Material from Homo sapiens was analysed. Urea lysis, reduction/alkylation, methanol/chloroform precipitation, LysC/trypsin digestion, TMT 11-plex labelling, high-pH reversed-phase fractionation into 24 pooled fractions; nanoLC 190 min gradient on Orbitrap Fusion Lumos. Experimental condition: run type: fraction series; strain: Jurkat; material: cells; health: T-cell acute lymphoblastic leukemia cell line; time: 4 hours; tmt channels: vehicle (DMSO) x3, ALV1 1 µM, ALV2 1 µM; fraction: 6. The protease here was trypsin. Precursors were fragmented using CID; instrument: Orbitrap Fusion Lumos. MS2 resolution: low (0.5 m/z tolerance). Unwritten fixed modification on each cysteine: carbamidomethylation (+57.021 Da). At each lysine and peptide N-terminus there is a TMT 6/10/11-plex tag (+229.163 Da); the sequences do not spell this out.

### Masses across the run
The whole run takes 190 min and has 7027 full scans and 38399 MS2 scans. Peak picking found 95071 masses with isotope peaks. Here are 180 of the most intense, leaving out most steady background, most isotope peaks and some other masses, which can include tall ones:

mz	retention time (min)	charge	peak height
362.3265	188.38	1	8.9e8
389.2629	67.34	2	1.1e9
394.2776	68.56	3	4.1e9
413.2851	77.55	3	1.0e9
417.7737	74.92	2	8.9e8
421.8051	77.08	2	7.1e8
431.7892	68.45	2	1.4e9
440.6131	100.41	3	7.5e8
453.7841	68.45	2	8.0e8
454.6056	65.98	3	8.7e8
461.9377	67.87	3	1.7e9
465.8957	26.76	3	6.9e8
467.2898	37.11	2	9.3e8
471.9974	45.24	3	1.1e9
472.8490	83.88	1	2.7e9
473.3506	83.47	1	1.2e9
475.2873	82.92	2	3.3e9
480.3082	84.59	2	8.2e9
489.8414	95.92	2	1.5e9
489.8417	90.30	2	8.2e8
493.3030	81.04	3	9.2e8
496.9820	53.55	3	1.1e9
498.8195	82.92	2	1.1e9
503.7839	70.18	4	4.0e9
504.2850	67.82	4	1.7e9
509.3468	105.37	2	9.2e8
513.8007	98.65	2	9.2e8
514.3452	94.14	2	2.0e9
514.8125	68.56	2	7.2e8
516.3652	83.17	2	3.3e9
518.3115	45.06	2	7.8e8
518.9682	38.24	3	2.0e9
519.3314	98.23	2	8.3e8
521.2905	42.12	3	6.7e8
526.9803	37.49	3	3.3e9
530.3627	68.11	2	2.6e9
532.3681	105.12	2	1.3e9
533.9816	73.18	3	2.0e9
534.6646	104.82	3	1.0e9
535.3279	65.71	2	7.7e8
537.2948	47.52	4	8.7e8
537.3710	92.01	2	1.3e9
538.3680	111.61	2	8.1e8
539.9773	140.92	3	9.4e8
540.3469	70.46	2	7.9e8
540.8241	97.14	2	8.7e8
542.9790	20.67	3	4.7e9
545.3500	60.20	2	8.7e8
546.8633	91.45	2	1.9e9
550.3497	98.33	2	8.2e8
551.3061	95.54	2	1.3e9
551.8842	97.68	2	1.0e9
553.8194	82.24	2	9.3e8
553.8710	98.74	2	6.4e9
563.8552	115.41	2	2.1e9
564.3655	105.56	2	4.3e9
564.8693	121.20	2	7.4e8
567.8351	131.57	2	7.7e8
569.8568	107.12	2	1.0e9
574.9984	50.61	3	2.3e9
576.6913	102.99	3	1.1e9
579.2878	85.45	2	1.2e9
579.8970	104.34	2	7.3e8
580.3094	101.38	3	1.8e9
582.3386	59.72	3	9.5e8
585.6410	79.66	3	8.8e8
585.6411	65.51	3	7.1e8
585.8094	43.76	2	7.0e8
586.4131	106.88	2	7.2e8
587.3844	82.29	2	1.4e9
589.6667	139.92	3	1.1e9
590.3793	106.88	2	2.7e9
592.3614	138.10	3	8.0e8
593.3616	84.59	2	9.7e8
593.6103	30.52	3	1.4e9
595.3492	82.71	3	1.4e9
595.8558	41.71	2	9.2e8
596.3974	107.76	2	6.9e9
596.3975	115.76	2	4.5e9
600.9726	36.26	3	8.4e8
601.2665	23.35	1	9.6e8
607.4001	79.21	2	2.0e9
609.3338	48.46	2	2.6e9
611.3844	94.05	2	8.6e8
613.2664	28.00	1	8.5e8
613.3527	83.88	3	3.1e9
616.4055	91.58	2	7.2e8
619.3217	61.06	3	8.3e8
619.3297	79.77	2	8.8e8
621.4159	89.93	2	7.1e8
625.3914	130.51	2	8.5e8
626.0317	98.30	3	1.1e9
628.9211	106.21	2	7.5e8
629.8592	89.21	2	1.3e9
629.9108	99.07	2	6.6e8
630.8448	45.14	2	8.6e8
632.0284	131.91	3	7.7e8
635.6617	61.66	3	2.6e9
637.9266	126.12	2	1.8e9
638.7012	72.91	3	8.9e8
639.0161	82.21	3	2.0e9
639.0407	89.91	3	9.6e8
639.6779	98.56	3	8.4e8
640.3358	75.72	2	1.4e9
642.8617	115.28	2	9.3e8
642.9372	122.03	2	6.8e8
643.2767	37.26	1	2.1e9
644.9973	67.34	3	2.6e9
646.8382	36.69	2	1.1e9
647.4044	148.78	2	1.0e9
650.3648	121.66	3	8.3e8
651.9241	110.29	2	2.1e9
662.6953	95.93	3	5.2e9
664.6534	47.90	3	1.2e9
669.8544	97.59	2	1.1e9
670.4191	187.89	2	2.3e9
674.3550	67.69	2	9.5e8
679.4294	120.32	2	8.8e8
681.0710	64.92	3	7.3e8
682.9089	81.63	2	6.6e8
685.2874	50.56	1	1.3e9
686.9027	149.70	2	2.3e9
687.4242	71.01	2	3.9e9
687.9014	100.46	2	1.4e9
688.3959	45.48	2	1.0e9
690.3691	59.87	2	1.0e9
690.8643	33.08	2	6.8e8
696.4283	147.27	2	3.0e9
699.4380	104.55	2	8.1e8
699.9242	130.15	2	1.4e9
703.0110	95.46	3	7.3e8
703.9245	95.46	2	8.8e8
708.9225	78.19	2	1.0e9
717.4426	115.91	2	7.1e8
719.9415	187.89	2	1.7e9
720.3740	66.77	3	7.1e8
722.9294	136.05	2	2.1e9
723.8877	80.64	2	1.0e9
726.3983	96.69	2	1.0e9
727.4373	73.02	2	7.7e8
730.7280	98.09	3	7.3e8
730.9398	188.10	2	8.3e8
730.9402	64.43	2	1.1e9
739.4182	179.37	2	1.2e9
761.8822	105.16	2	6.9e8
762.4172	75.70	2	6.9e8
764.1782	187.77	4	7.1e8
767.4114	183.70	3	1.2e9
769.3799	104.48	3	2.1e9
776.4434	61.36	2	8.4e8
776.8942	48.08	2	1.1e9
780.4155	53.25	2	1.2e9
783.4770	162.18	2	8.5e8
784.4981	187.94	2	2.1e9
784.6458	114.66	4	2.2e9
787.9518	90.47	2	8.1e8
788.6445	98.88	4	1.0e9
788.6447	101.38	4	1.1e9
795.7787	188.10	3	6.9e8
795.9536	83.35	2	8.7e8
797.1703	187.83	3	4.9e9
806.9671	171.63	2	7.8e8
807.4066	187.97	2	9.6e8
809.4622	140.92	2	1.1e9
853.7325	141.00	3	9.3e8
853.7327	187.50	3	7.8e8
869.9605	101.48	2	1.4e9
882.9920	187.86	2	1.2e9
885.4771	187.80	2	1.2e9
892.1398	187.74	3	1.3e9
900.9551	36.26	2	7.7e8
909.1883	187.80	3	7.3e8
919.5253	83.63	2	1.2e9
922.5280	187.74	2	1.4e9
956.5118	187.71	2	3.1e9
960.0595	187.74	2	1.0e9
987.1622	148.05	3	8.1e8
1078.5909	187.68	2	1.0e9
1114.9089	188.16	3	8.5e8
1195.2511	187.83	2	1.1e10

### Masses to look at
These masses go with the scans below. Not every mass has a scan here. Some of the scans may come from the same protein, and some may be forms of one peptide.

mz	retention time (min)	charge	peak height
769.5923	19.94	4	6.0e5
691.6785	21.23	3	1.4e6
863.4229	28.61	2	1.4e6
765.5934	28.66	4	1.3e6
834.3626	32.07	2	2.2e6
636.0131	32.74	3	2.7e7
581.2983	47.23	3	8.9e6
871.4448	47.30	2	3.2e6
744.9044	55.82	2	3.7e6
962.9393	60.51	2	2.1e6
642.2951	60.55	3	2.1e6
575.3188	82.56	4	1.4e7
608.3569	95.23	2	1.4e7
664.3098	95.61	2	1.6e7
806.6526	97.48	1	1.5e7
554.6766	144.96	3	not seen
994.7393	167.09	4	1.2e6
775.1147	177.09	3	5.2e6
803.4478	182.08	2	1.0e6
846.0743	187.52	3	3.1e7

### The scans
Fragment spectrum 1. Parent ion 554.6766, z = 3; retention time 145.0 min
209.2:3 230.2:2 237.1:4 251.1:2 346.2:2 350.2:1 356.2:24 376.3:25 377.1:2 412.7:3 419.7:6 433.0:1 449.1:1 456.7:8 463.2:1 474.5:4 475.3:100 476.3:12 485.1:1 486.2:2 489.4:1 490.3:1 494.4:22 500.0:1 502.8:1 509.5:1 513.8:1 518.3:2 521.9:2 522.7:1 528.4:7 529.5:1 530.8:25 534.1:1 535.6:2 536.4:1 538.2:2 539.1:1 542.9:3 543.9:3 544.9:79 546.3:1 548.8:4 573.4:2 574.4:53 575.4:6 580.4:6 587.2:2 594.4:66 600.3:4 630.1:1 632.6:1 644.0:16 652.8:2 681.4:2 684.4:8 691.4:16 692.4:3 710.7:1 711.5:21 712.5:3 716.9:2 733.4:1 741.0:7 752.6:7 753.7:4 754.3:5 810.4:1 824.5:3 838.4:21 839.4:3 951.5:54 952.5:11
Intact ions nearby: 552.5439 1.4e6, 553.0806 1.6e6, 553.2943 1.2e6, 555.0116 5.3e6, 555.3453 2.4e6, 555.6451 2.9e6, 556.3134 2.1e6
Marked peaks:
| m/z | ion |
|---|---|
| 376.3 | y1 +K |
| 475.3 | y2 +V |
| 574.4 | y3 +V |
| 711.5 | y4 +H |
| 356.2 | y4 2+ |
| 824.5 | y5 +L |
| 412.7 | y5 2+ |
| 486.2 | y6 2+ +F |
| 528.4 | b3 +AVQ |
| 691.4 | b4 +Y |
| 838.4 | b5 +F |
| 419.7 | b5 2+ |
| 951.5 | b6 +L |
| 544.9 | b7 2+ +H |
| 594.4 | b8 2+ +V |
| 644.0 | b9 2+ +V |
| 377.1 | y1 isotope |
| 529.5 | b3 isotope |
| 575.4 | y3 isotope |
| 692.4 | b4 isotope |
| 712.5 | y4 isotope |
| 839.4 | b5 isotope |
| 952.5 | b6 isotope |
Best hit: AVQYFLHVVK (almost certain)
From: Vacuolar protein sorting-associated protein 4B (VPS4B, O75351)

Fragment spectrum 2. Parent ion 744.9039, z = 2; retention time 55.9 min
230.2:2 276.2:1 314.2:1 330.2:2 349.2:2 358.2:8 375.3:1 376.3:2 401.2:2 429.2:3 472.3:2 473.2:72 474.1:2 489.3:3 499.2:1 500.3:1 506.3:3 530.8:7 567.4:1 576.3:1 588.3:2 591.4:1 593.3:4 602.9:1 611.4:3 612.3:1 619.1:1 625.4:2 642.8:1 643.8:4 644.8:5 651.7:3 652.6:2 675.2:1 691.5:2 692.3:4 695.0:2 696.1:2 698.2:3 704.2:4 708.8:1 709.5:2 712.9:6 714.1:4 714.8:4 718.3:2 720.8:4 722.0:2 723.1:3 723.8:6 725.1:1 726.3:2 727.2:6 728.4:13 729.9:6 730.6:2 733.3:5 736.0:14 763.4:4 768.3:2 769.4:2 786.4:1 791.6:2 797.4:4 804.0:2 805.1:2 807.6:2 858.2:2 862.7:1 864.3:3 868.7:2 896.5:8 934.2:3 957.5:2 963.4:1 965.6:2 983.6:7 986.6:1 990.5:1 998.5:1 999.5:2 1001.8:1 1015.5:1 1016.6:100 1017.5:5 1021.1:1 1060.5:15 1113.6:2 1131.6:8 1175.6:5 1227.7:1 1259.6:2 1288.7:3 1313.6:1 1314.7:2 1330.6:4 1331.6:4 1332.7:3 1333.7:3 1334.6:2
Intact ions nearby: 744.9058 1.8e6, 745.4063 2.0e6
Marked peaks:
| m/z | ion |
|---|---|
| 506.3 | y4 |
| 593.3 | y5 +S |
| 692.3 | y6 +V |
| 1016.6 | y9 +PQV |
| 1131.6 | y10 +D |
| 358.2 | b1 +Q |
| 473.2 | b2 +D |
| 797.4 | b5 +PQV |
| 896.5 | b6 +V |
| 983.6 | b7 +S |
| 489.3 | y4-NH3 |
| 330.2 | a1 |
| 736.0 | parent-H2O 2+ |
| 474.1 | b2 isotope |
| 1017.5 | y9 isotope |
Best hit: QDPQVVSPFSR (almost certain)
From: Transcriptional repressor NF-X1 (NFX1, Q12986)

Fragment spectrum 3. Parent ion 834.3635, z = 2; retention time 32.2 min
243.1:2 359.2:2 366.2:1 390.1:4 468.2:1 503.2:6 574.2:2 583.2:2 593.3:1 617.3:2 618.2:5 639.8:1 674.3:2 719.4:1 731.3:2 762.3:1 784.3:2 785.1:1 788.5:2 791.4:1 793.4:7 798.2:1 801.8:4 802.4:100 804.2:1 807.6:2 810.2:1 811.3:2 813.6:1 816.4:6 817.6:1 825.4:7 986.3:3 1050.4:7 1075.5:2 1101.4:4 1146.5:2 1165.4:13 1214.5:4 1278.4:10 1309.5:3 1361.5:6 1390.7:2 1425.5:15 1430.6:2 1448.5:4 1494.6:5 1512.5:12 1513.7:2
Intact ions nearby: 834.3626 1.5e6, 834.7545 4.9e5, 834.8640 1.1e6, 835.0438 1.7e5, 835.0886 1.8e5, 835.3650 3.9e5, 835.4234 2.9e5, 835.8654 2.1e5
Marked peaks:
| m/z | ion |
|---|---|
| 243.1 | y2 +SH |
| 390.1 | y3 +F |
| 618.2 | y5 +DI |
| 1309.5 | y14 |
| 359.2 | b1 +E |
| 674.3 | b6 |
| 731.3 | b7 +G |
| 1050.4 | b10 +GM[+15.9949]D |
| 1278.4 | b12 +DI |
| 1425.5 | b13 +F |
| 1512.5 | b14 +S |
| 1494.6 | b14-H2O |
| 1165.4 | y12 or b11 |
| 825.4 | parent-H2O 2+ |
| 1513.7 | b14 isotope |
Best hit: EGSGGGGGM[+15.9949]DDIFSH (almost certain)
From: DnaJ homolog subfamily A member 2 (DNAJA2, O60884)

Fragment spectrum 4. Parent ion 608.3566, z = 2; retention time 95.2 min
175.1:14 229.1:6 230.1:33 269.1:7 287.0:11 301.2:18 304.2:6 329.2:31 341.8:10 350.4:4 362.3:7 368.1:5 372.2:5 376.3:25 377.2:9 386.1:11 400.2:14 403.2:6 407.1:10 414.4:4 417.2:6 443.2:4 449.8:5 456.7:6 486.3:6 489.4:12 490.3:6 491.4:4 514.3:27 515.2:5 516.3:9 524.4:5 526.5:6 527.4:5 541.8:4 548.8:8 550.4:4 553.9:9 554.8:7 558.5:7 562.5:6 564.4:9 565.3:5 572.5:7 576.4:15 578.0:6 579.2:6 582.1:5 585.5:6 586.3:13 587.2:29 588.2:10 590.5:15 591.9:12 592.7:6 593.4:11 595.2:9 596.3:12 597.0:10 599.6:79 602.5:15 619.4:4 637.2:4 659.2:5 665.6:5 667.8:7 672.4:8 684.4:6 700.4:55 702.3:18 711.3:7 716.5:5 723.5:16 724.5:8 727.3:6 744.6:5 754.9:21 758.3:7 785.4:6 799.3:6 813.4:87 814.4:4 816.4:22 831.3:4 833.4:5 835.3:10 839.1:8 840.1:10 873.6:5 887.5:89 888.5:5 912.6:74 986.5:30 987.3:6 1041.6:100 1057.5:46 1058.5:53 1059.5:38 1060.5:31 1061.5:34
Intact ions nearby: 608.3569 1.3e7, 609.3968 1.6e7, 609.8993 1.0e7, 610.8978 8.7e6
Marked peaks:
| m/z | ion |
|---|---|
| 175.1 | y1 +R |
| 304.2 | y2 +E |
| 403.2 | y3 +V |
| 516.3 | y4 +L |
| 702.3 | y5 +W |
| 816.4 | y6 +N |
| 887.5 | y7 +A |
| 329.2 | b1 +V |
| 400.2 | b2 +A |
| 514.3 | b3 +N |
| 700.4 | b4 +W |
| 813.4 | b5 +L |
| 912.6 | b6 +V |
| 1041.6 | b7 +E |
| 287.0 | y2-NH3 |
| 386.1 | y3-NH3 |
| 684.4 | y5-H2O |
| 301.2 | a1 |
| 486.3 | a3 |
| 672.4 | a4 |
| 599.6 | parent-H2O 2+ |
| 515.2 | b3 isotope |
| 814.4 | b5 isotope |
| 888.5 | y7 isotope |
Best hit: VANWLVER (almost certain)
From: Protein arginine N-methyltransferase 9 (PRMT9, Q6P2P2)

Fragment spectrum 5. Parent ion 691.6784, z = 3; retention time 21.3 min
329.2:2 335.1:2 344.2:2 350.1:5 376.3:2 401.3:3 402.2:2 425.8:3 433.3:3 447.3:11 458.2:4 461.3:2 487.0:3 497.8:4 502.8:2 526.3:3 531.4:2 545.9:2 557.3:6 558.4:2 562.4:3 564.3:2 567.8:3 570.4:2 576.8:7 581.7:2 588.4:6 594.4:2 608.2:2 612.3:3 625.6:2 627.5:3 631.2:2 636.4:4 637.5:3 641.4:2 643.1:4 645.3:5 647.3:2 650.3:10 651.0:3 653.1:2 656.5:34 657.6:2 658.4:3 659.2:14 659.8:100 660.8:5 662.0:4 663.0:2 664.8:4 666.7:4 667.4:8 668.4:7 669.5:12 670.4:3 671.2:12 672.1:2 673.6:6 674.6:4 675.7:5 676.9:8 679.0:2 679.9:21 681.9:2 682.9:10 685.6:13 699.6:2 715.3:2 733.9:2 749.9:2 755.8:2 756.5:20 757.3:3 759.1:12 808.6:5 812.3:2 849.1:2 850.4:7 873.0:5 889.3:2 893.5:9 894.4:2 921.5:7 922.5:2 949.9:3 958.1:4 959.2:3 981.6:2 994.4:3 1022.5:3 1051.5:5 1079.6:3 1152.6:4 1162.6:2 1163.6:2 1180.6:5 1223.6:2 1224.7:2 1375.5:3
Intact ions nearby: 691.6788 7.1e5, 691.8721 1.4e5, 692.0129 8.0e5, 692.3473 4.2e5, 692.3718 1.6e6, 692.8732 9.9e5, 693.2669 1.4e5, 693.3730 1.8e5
Marked peaks:
| m/z | ion |
|---|---|
| 329.2 | y3 +D[-18.0106]GR |
| 458.2 | y4 +E |
| 557.3 | y5 +V |
| 756.5 | y7 +AQ |
| 893.5 | y8 +H |
| 447.3 | y8 2+ |
| 994.4 | y9 +T |
| 497.8 | y9 2+ |
| 1051.5 | y10 +G |
| 526.3 | y10 2+ |
| 1152.6 | y11 +T |
| 576.8 | y11 2+ |
| 1223.6 | y12 +A |
| 612.3 | y12 2+ |
| 588.4 | b4 |
| 850.4 | b6 +VY |
| 1022.5 | b8 +AT |
| 1079.6 | b9 +G |
| 1180.6 | b10 +T |
| 659.2 | b11 2+ +H |
| 759.1 | b13 2+ +AQ |
| 808.6 | b14 2+ +V |
| 873.0 | b15 2+ +E |
| 667.4 | y6-H2O |
| 669.5 | b5-H2O |
| 1162.6 | b10-H2O |
| 650.3 | b11-H2O 2+ |
| 558.4 | y5 isotope |
| 670.4 | b5-H2O isotope |
| 757.3 | y7 isotope |
| 894.4 | y8 isotope |
| 1163.6 | b10-H2O isotope |
| 1224.7 | y12 isotope |
Best hit: EGATVYATGTHAQVED[-18.0106]GR (highly likely)
From: Pyrroline-5-carboxylate reductase 1, mitochondrial (PYCR1, P32322)

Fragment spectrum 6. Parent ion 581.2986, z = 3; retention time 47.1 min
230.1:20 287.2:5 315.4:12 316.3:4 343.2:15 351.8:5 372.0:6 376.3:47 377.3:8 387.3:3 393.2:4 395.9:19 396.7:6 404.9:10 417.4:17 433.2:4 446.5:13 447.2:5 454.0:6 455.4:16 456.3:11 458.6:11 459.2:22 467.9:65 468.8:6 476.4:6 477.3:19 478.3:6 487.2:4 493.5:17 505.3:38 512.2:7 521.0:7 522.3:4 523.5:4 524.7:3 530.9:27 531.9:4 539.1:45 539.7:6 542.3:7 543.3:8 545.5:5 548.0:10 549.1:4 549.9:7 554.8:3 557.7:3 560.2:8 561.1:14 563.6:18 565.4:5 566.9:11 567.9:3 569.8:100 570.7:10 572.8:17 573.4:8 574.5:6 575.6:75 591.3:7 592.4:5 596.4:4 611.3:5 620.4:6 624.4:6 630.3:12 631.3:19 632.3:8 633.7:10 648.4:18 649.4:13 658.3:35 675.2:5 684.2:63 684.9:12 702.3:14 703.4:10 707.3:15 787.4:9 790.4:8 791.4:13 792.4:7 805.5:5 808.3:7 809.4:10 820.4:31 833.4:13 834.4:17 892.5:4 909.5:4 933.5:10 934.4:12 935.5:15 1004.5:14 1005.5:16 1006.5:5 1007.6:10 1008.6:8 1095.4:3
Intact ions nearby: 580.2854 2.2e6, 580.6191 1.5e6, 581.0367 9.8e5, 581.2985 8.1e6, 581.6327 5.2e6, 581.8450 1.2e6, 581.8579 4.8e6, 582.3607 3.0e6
Marked peaks:
| m/z | ion |
|---|---|
| 376.3 | y1 +K |
| 477.3 | y2 +T |
| 591.3 | y3 +N |
| 648.4 | y4 +G |
| 808.3 | y5 +C |
| 404.9 | y5 2+ |
| 909.5 | y6 +T |
| 455.4 | y6 2+ |
| 287.2 | b1 +G |
| 542.3 | b4 +IAA |
| 702.3 | b5 +C |
| 833.4 | b6 +M |
| 417.4 | b6 2+ |
| 934.4 | b7 +T |
| 467.9 | b7 2+ |
| 548.0 | b8 2+ +C |
| 684.2 | b11 2+ +GNT |
| 573.4 | y3-H2O |
| 630.3 | y4-H2O |
| 631.3 | y4-NH3 |
| 790.4 | y5-H2O |
| 791.4 | y5-NH3 |
| 539.1 | b8-H2O 2+ |
| 575.6 | parent-H2O 3+ |
| 377.3 | y1 isotope |
| 478.3 | y2 isotope |
| 632.3 | y4-NH3 isotope |
| 792.4 | y5-NH3 isotope |
Best hit: GIAACMTCGNTK (almost certain)
From: Transformation/transcription domain-associated protein (TRRAP, Q9Y4A5)

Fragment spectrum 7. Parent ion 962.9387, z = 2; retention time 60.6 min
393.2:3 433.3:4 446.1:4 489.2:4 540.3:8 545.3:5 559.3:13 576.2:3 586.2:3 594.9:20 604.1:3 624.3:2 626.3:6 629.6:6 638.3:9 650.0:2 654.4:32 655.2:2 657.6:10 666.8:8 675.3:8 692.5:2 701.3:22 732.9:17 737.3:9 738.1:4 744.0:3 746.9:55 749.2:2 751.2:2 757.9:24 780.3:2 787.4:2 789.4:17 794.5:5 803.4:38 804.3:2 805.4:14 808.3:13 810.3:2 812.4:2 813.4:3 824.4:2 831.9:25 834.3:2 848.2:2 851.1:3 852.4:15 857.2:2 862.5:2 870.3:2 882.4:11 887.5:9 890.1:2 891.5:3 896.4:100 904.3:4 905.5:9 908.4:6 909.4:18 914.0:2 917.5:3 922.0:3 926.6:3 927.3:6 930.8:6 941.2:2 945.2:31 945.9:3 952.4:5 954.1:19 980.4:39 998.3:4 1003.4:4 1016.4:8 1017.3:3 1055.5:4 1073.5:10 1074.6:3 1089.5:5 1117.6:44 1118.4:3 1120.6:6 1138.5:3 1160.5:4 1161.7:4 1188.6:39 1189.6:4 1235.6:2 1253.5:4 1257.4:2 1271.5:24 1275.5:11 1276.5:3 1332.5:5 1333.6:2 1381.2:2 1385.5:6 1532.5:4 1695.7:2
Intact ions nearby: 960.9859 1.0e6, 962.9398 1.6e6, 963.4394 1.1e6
Marked peaks:
| m/z | ion |
|---|---|
| 433.3 | y4 |
| 737.3 | y7 +SGC |
| 808.3 | y8 +A |
| 945.2 | y9 +H |
| 1016.4 | y10 +A |
| 1073.5 | y11 +G |
| 1271.5 | y13 +PT |
| 1385.5 | y14 +N |
| 393.2 | b1 +Y |
| 540.3 | b2 +F |
| 654.4 | b3 +N |
| 852.4 | b5 +PT |
| 909.4 | b6 +G |
| 980.4 | b7 +A |
| 1117.6 | b8 +H |
| 559.3 | b8 2+ |
| 1188.6 | b9 +A |
| 594.9 | b9 2+ |
| 1275.5 | b10 +S |
| 638.3 | b10 2+ |
| 1332.5 | b11 +G |
| 666.8 | b11 2+ |
| 746.9 | b12 2+ +C |
| 803.4 | b13 2+ +I |
| 831.9 | b14 2+ +G |
| 896.4 | b15 2+ +E |
| 927.3 | y9-H2O |
| 998.3 | y10-H2O |
| 1055.5 | y11-H2O |
| 1253.5 | y13-H2O |
| 757.9 | y15-H2O 2+ |
| 891.5 | b6-H2O |
| 626.3 | a3 |
| 824.4 | a5 |
| 952.4 | a7 |
| 1089.5 | a8 |
| 1160.5 | a9 |
| 954.1 | parent-H2O 2+ |
| 655.2 | b3 isotope |
| 738.1 | y7 isotope |
| 1017.3 | y10 isotope |
| 1074.6 | y11 isotope |
| 1189.6 | b9 isotope |
| 1276.5 | b10 isotope |
| 1333.6 | b11 isotope |
Best hit: YFNPTGAHASGCIGED (almost certain)
From: UDP-glucose 4-epimerase (GALE, Q14376)

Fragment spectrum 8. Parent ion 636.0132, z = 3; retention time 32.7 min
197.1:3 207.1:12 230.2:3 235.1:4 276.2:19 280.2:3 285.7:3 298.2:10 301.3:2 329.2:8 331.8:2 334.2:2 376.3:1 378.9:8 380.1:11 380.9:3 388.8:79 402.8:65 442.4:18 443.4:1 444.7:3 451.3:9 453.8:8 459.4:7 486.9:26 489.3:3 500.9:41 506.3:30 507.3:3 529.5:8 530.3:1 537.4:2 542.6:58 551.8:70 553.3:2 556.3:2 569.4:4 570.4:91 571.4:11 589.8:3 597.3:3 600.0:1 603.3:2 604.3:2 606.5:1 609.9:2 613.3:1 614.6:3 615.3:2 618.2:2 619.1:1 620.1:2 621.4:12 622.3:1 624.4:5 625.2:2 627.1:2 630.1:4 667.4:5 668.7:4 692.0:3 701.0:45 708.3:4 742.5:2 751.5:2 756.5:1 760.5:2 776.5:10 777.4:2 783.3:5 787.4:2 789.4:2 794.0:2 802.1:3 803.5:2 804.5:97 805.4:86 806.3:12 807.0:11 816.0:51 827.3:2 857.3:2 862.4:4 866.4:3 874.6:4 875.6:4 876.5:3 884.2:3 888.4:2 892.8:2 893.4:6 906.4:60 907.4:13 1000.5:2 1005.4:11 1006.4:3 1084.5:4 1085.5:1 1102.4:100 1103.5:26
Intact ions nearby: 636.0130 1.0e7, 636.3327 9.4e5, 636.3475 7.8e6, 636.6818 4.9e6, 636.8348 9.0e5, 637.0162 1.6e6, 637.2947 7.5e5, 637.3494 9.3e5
Marked peaks:
| m/z | ion |
|---|---|
| 276.2 | y2 +TR |
| 506.3 | y4 +TE |
| 621.4 | y5 +D |
| 708.3 | y6 +S |
| 906.4 | y8 +TP |
| 453.8 | y8 2+ |
| 1005.4 | y9 +V |
| 1102.4 | y10 +P |
| 551.8 | y10 2+ |
| 668.7 | y12 2+ +PH |
| 329.2 | b1 +V |
| 442.4 | b2 +L |
| 570.4 | b3 +Q |
| 667.4 | b4 +P |
| 804.5 | b5 +H |
| 402.8 | b5 2+ |
| 451.3 | b6 2+ +P |
| 500.9 | b7 2+ +V |
| 701.0 | b11 2+ |
| 816.0 | b13 2+ +TE |
| 866.4 | b14 2+ +T |
| 604.3 | y5-NH3 |
| 553.3 | b3-NH3 |
| 776.5 | a5 |
| 443.4 | b2 isotope |
| 507.3 | y4 isotope |
| 571.4 | b3 isotope |
| 622.3 | y5 isotope |
| 907.4 | y8 isotope |
| 1006.4 | y9 isotope |
| 1103.5 | y10 isotope |
Best hit: VLQPHPVTPSDTETR (almost certain)
From: Gem-associated protein 4 (GEMIN4, P57678)

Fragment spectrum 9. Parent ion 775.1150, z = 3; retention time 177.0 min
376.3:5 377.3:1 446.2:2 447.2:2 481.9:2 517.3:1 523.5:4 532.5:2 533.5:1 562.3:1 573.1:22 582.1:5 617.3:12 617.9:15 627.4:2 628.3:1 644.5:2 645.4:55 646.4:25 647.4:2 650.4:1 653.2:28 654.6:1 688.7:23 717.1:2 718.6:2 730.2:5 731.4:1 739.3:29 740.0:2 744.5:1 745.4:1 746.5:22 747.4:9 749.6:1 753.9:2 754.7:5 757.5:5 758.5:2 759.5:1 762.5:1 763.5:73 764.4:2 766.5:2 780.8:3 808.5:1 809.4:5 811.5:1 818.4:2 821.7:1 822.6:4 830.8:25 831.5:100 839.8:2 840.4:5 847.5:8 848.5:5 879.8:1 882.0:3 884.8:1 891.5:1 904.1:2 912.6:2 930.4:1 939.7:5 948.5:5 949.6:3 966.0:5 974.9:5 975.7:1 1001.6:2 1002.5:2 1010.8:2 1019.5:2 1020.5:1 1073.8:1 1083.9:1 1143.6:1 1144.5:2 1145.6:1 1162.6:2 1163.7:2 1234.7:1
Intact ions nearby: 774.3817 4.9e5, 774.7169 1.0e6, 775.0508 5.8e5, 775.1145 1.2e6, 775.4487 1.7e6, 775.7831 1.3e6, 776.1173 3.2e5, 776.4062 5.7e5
Marked peaks:
| m/z | ion |
|---|---|
| 376.3 | y1 +K |
| 447.2 | y2 +A |
| 645.4 | y4 +PT |
| 746.5 | y5 +T |
| 847.5 | y6 +T |
| 948.5 | y7 +T |
| 763.5 | b5 |
| 582.1 | b9 2+ |
| 617.3 | b10 2+ +A |
| 653.2 | b11 2+ +A |
| 688.7 | b12 2+ +A |
| 739.3 | b13 2+ +T |
| 1001.6 | y8-H2O |
| 831.5 | b15-H2O 2+ |
| 573.1 | b9-H2O 2+ or y10-NH3 2+ |
| 377.3 | y1 isotope |
| 646.4 | y4 isotope |
| 747.4 | y5 isotope |
| 764.4 | b5 isotope |
| 848.5 | y6 isotope |
| 949.6 | y7 isotope |
| 1002.5 | y8-H2O isotope |
Best hit: AYSVLQATVAAATTTPTAK (almost certain)
From: Protein Smaug homolog 2 (SAMD4B, Q5PRF9)

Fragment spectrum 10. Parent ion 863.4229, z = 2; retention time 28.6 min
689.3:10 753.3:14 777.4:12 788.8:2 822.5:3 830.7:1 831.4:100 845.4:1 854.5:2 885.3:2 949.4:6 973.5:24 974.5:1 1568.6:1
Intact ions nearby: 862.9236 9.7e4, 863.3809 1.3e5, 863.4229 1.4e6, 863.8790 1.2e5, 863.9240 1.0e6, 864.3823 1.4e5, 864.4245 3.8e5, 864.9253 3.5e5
Marked peaks:
| m/z | ion |
|---|---|
| 777.4 | y5 |
| 973.5 | y7 +PV |
| 753.3 | b4 |
| 949.4 | b6 +PV |
| 689.3 | y10-H2O 2+ |
| 822.5 | a5 |
| 854.5 | parent-H2O 2+ |
| 974.5 | y7 isotope |
Best hit: TCM[+15.9949]DPVPSCGK (about even)
From: Transcriptional repressor NF-X1 (NFX1, Q12986), if the peptide is right

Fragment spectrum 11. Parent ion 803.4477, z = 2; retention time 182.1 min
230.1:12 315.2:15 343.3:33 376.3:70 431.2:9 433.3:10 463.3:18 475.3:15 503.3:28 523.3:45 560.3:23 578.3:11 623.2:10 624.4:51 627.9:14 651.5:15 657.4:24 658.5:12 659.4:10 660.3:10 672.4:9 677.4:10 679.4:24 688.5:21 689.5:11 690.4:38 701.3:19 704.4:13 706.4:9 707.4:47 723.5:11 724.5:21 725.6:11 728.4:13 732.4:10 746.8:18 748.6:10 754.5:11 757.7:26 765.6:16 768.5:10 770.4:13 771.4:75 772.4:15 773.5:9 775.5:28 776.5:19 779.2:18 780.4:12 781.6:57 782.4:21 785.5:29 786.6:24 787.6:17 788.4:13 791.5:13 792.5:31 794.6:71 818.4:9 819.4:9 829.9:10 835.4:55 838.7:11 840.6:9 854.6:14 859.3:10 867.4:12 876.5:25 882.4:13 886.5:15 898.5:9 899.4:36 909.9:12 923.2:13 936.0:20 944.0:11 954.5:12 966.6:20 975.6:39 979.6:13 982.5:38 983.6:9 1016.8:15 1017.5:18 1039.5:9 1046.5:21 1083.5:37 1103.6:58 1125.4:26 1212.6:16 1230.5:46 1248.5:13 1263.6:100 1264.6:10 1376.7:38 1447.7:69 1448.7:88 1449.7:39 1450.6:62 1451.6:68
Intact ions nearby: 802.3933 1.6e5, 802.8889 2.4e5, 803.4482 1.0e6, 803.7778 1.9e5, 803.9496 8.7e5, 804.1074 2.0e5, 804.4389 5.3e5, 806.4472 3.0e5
Marked peaks:
| m/z | ion |
|---|---|
| 376.3 | y1 +K |
| 523.3 | y2 +F |
| 624.4 | y3 +T |
| 771.4 | y4 +F |
| 899.4 | y5 +Q |
| 1046.5 | y6 +F |
| 1103.6 | y7 +G |
| 1263.6 | y8 +C |
| 343.3 | b1 +L |
| 503.3 | b2 +C |
| 560.3 | b3 +G |
| 707.4 | b4 +F |
| 835.4 | b5 +Q |
| 982.5 | b6 +F |
| 1083.5 | b7 +T |
| 1230.5 | b8 +F |
| 818.4 | b5-NH3 |
| 1212.6 | b8-H2O |
| 315.2 | a1 |
| 475.3 | a2 |
| 679.4 | a4 |
| 954.5 | a6 |
| 794.6 | parent-H2O 2+ |
| 772.4 | y4 isotope |
| 983.6 | b6 isotope |
| 1264.6 | y8 isotope |
Best hit: LCGFQFTFK (almost certain)
From: DnaJ homolog subfamily A member 2 (DNAJA2, O60884)

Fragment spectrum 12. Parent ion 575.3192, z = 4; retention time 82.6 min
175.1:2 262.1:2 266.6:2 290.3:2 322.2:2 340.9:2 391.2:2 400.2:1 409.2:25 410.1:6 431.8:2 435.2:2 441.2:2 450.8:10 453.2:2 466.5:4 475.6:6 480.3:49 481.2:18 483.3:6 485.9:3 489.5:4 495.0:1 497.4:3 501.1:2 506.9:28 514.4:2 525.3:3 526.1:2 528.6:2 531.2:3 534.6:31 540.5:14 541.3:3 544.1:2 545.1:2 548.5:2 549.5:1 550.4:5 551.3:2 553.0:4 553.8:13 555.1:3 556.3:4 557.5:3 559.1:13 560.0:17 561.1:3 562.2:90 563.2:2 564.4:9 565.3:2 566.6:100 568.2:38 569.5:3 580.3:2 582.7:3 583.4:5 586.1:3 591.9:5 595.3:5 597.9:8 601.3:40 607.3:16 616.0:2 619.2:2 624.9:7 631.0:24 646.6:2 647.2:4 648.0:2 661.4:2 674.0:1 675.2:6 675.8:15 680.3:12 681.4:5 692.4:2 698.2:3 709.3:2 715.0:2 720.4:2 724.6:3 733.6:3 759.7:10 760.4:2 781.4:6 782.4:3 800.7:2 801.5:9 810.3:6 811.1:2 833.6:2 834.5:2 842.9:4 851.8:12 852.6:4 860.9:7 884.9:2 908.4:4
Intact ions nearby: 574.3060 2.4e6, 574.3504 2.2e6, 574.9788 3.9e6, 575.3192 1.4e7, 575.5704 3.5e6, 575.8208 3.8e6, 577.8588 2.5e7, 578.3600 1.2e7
Marked peaks:
| m/z | ion |
|---|---|
| 409.2 | y3 +FSR |
| 480.3 | y4 +A |
| 680.3 | y6 +TV |
| 781.4 | y7 +T |
| 852.6 | y8 +A |
| 568.2 | y11 2+ +QGP |
| 619.2 | b3 +LLY |
| 720.4 | b4 +T |
| 833.6 | b5 +L |
| 675.8 | b10 2+ |
| 450.8 | b10 3+ |
| 759.7 | b12 2+ +PA |
| 506.9 | b12 3+ |
| 540.5 | b13 3+ +T |
| 607.3 | b15 3+ +TV |
| 631.0 | b16 3+ +A |
| 562.2 | y5-NH3 |
| 601.3 | b3-H2O or b15-H2O 3+ |
| 851.8 | b14-H2O 2+ or b14-NH3 2+ |
| 410.1 | y3 isotope |
| 481.2 | y4 isotope |
| 563.2 | y5-NH3 isotope |
| 681.4 | y6 isotope |
| 782.4 | y7 isotope |
Best hit: LLYTLHGHQGPATTVAFSR (almost certain)
From: POC1 centriolar protein homolog A (POC1A, Q8NBT0)

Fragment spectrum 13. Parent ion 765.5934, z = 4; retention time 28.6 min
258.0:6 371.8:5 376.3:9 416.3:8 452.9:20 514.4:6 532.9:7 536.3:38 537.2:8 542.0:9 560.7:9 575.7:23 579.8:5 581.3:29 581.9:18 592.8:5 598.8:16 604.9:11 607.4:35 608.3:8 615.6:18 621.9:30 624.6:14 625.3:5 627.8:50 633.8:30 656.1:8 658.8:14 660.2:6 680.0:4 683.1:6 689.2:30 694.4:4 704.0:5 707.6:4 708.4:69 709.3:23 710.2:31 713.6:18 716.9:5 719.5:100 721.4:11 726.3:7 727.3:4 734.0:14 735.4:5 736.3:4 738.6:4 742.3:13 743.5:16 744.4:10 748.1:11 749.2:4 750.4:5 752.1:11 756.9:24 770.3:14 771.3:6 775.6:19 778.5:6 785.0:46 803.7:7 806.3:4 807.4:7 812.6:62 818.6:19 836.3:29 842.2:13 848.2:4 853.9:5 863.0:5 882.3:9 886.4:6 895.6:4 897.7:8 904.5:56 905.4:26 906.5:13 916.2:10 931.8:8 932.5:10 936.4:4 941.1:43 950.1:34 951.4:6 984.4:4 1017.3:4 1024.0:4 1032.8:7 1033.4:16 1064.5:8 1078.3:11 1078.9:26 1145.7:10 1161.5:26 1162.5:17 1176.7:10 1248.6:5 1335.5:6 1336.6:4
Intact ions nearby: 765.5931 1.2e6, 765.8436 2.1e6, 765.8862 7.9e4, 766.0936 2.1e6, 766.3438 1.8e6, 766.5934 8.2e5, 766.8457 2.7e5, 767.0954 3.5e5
Marked peaks:
| m/z | ion |
|---|---|
| 376.3 | y1 +K |
| 536.3 | y2 +C |
| 607.4 | y3 +A |
| 708.4 | y4 +T |
| 807.4 | y5 +V |
| 904.5 | y6 +P |
| 452.9 | y6 2+ |
| 1064.5 | y7 +C |
| 532.9 | y7 2+ |
| 1161.5 | y8 +P |
| 581.3 | y8 2+ |
| 1248.6 | y9 +S |
| 916.2 | y14 2+ |
| 1145.7 | y18 2+ |
| 882.3 | y21 3+ +CGH |
| 416.3 | b2 +AD |
| 770.3 | b5 +CGH |
| 579.8 | b8 2+ +PCM |
| 615.6 | b9 2+ +A |
| 812.6 | b12 2+ +PCH |
| 542.0 | b12 3+ |
| 863.0 | b13 2+ +T |
| 575.7 | b13 3+ |
| 950.1 | b15 2+ +SS |
| 633.8 | b15 3+ |
| 1078.9 | b17 2+ +PC |
| 1176.7 | b19 2+ +PV |
| 785.0 | b19 3+ |
| 818.6 | b20 3+ +T |
| 842.2 | b21 3+ +A |
| 886.4 | y6-H2O |
| 941.1 | b15-H2O 2+ |
| 604.9 | b14 3+ or y14-H2O 3+ |
| 537.2 | y2 isotope |
| 608.3 | y3 isotope |
| 709.3 | y4 isotope |
| 771.3 | b5 isotope |
| 905.4 | y6 isotope |
| 1162.5 | y8 isotope |
Best hit: ADCGHPCMAPCHTSSPCPVTACK (almost certain)
From: Transcriptional repressor NF-X1 (NFX1, Q12986)

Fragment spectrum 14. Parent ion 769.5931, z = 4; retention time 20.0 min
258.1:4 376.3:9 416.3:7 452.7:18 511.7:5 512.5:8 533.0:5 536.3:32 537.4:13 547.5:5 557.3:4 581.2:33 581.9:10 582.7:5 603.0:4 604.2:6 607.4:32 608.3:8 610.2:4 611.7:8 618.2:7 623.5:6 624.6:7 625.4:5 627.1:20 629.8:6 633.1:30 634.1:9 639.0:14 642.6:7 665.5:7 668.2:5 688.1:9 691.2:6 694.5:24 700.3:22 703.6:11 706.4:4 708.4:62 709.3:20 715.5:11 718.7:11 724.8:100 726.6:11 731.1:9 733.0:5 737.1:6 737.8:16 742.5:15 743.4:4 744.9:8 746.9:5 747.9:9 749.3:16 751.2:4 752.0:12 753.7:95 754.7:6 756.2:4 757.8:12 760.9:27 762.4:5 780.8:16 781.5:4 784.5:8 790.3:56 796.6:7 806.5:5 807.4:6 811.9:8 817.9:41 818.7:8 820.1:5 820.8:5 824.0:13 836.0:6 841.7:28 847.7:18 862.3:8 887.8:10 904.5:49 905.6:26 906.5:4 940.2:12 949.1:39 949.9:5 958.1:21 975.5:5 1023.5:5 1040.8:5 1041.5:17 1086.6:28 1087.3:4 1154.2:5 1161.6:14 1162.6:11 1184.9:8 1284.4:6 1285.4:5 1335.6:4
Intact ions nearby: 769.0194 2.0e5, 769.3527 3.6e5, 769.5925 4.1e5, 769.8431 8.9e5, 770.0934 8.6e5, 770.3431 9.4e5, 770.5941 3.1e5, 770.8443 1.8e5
Relative to scan 13, the neutral mass is about 16.00 Da heavier. Shared peaks include that scan's y1, y2, y3, y4, y5, y6, y6 2+ and y8. Shifted by that mass, divided by the ion's charge: that scan's b15 2+ to 958.1, b15 3+ to 639.0, b17 2+ to 1086.6, b19 2+ to 1184.9, b19 3+ to 790.3.
Marked peaks:
| m/z | ion |
|---|---|
| 376.3 | y1 +K |
| 536.3 | y2 +C |
| 607.4 | y3 +A |
| 708.4 | y4 +T |
| 807.4 | y5 +V |
| 904.5 | y6 +P |
| 452.7 | y6 2+ |
| 1161.6 | y8 +PC |
| 1335.6 | y10 +SS |
| 416.3 | b2 +AD |
| 752.0 | b11 2+ |
| 958.1 | b15 2+ |
| 639.0 | b15 3+ |
| 1086.6 | b17 2+ +PC |
| 724.8 | b17 3+ |
| 1184.9 | b19 2+ +PV |
| 790.3 | b19 3+ |
| 824.0 | b20 3+ +T |
| 847.7 | b21 3+ +A |
| 949.1 | b15-H2O 2+ |
| 581.2 | b13 3+ or y8 2+ |
| 718.7 | y11 2+ or b17-H2O 3+ |
| 537.4 | y2 isotope |
| 608.3 | y3 isotope |
| 709.3 | y4 isotope |
| 905.6 | y6 isotope |
| 1162.6 | y8 isotope |
Best hit: ADCGHPCM[+15.9949]APCHTSSPCPVTACK (almost certain)
From: Transcriptional repressor NF-X1 (NFX1, Q12986)

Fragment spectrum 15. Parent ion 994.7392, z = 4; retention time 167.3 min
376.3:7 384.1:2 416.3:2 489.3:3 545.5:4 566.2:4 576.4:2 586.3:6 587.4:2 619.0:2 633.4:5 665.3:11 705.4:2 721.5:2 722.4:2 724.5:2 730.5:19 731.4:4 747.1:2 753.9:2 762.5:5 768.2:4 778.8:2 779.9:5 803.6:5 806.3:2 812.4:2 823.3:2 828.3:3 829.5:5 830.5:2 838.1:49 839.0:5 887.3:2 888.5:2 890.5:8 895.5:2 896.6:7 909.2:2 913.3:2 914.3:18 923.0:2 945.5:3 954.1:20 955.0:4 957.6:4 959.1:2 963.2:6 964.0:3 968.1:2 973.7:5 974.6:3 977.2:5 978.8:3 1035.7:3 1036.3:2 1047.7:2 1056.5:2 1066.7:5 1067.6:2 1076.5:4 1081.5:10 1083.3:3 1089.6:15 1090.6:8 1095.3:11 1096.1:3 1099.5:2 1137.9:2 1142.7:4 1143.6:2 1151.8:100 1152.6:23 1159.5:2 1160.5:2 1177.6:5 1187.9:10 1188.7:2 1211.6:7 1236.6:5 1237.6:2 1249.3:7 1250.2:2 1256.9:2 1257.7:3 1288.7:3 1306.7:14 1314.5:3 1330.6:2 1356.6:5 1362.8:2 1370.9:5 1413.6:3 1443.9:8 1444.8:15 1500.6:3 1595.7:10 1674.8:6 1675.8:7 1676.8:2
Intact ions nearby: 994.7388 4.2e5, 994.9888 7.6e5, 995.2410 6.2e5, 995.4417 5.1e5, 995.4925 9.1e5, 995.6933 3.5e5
Marked peaks:
| m/z | ion |
|---|---|
| 730.5 | y7 |
| 829.5 | y8 +V |
| 1089.6 | y10 +PY |
| 1236.6 | y11 +M[+15.9949] |
| 1674.8 | y15 |
| 838.1 | y15 2+ |
| 923.0 | y17 2+ +GI |
| 1035.7 | y19 2+ +PQ |
| 954.1 | b16 2+ |
| 1066.7 | b18 2+ +PQ |
| 1095.3 | b19 2+ +G |
| 1151.8 | b20 2+ +I |
| 1370.9 | b24 2+ |
| 731.4 | y7 isotope |
| 830.5 | y8 isotope |
| 1090.6 | y10 isotope |
| 1237.6 | y11 isotope |
| 1675.8 | y15 isotope |
Best hit: YFNPTGAHASGCIGEDPQGIPNNLM[+15.9949]PYVSQVAIGR (highly likely)
From: UDP-glucose 4-epimerase (GALE, Q14376)

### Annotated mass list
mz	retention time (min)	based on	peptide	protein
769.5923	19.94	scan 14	ADCGHPCM[+15.9949]APCHTSSPCPVTACK	NFX1
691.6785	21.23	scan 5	EGATVYATGTHAQVED[-18.0106]GR	PYCR1
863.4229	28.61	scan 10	TCM[+15.9949]DPVPSCGK (uncertain)	NFX1, if the peptide is right
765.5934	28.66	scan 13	ADCGHPCMAPCHTSSPCPVTACK	NFX1
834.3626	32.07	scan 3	EGSGGGGGM[+15.9949]DDIFSH	DNAJA2
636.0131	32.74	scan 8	VLQPHPVTPSDTETR	GEMIN4
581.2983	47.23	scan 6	GIAACMTCGNTK	TRRAP
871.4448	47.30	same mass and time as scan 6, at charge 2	GIAACMTCGNTK	TRRAP
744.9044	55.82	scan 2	QDPQVVSPFSR	NFX1
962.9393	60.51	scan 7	YFNPTGAHASGCIGED	GALE
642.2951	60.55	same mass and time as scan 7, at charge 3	YFNPTGAHASGCIGED	GALE
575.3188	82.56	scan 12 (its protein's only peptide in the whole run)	LLYTLHGHQGPATTVAFSR	POC1A (rests on one peptide)
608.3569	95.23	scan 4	VANWLVER	PRMT9
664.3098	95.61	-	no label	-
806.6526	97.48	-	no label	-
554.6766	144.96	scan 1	AVQYFLHVVK	VPS4B
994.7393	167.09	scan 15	YFNPTGAHASGCIGEDPQGIPNNLM[+15.9949]PYVSQVAIGR	GALE
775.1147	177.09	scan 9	AYSVLQATVAAATTTPTAK	SAMD4B
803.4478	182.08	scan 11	LCGFQFTFK	DNAJA2
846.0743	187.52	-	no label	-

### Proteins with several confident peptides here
- Scans 2, 13 and 14: 2 peptides of Transcriptional repressor NF-X1 (NFX1, Q12986). These scans cover residues 320-330 and 861-883 of its 1120 residues. Scan 10 may belong here too.
- Scans 3 and 11: 2 peptides of DnaJ homolog subfamily A member 2 (DNAJA2, O60884). These scans cover residues 76-90 and 279-287 of its 412 residues.
- Scans 7 and 15: 2 peptides of UDP-glucose 4-epimerase (GALE, Q14376). These scans cover residues 185-219 of its 348 residues.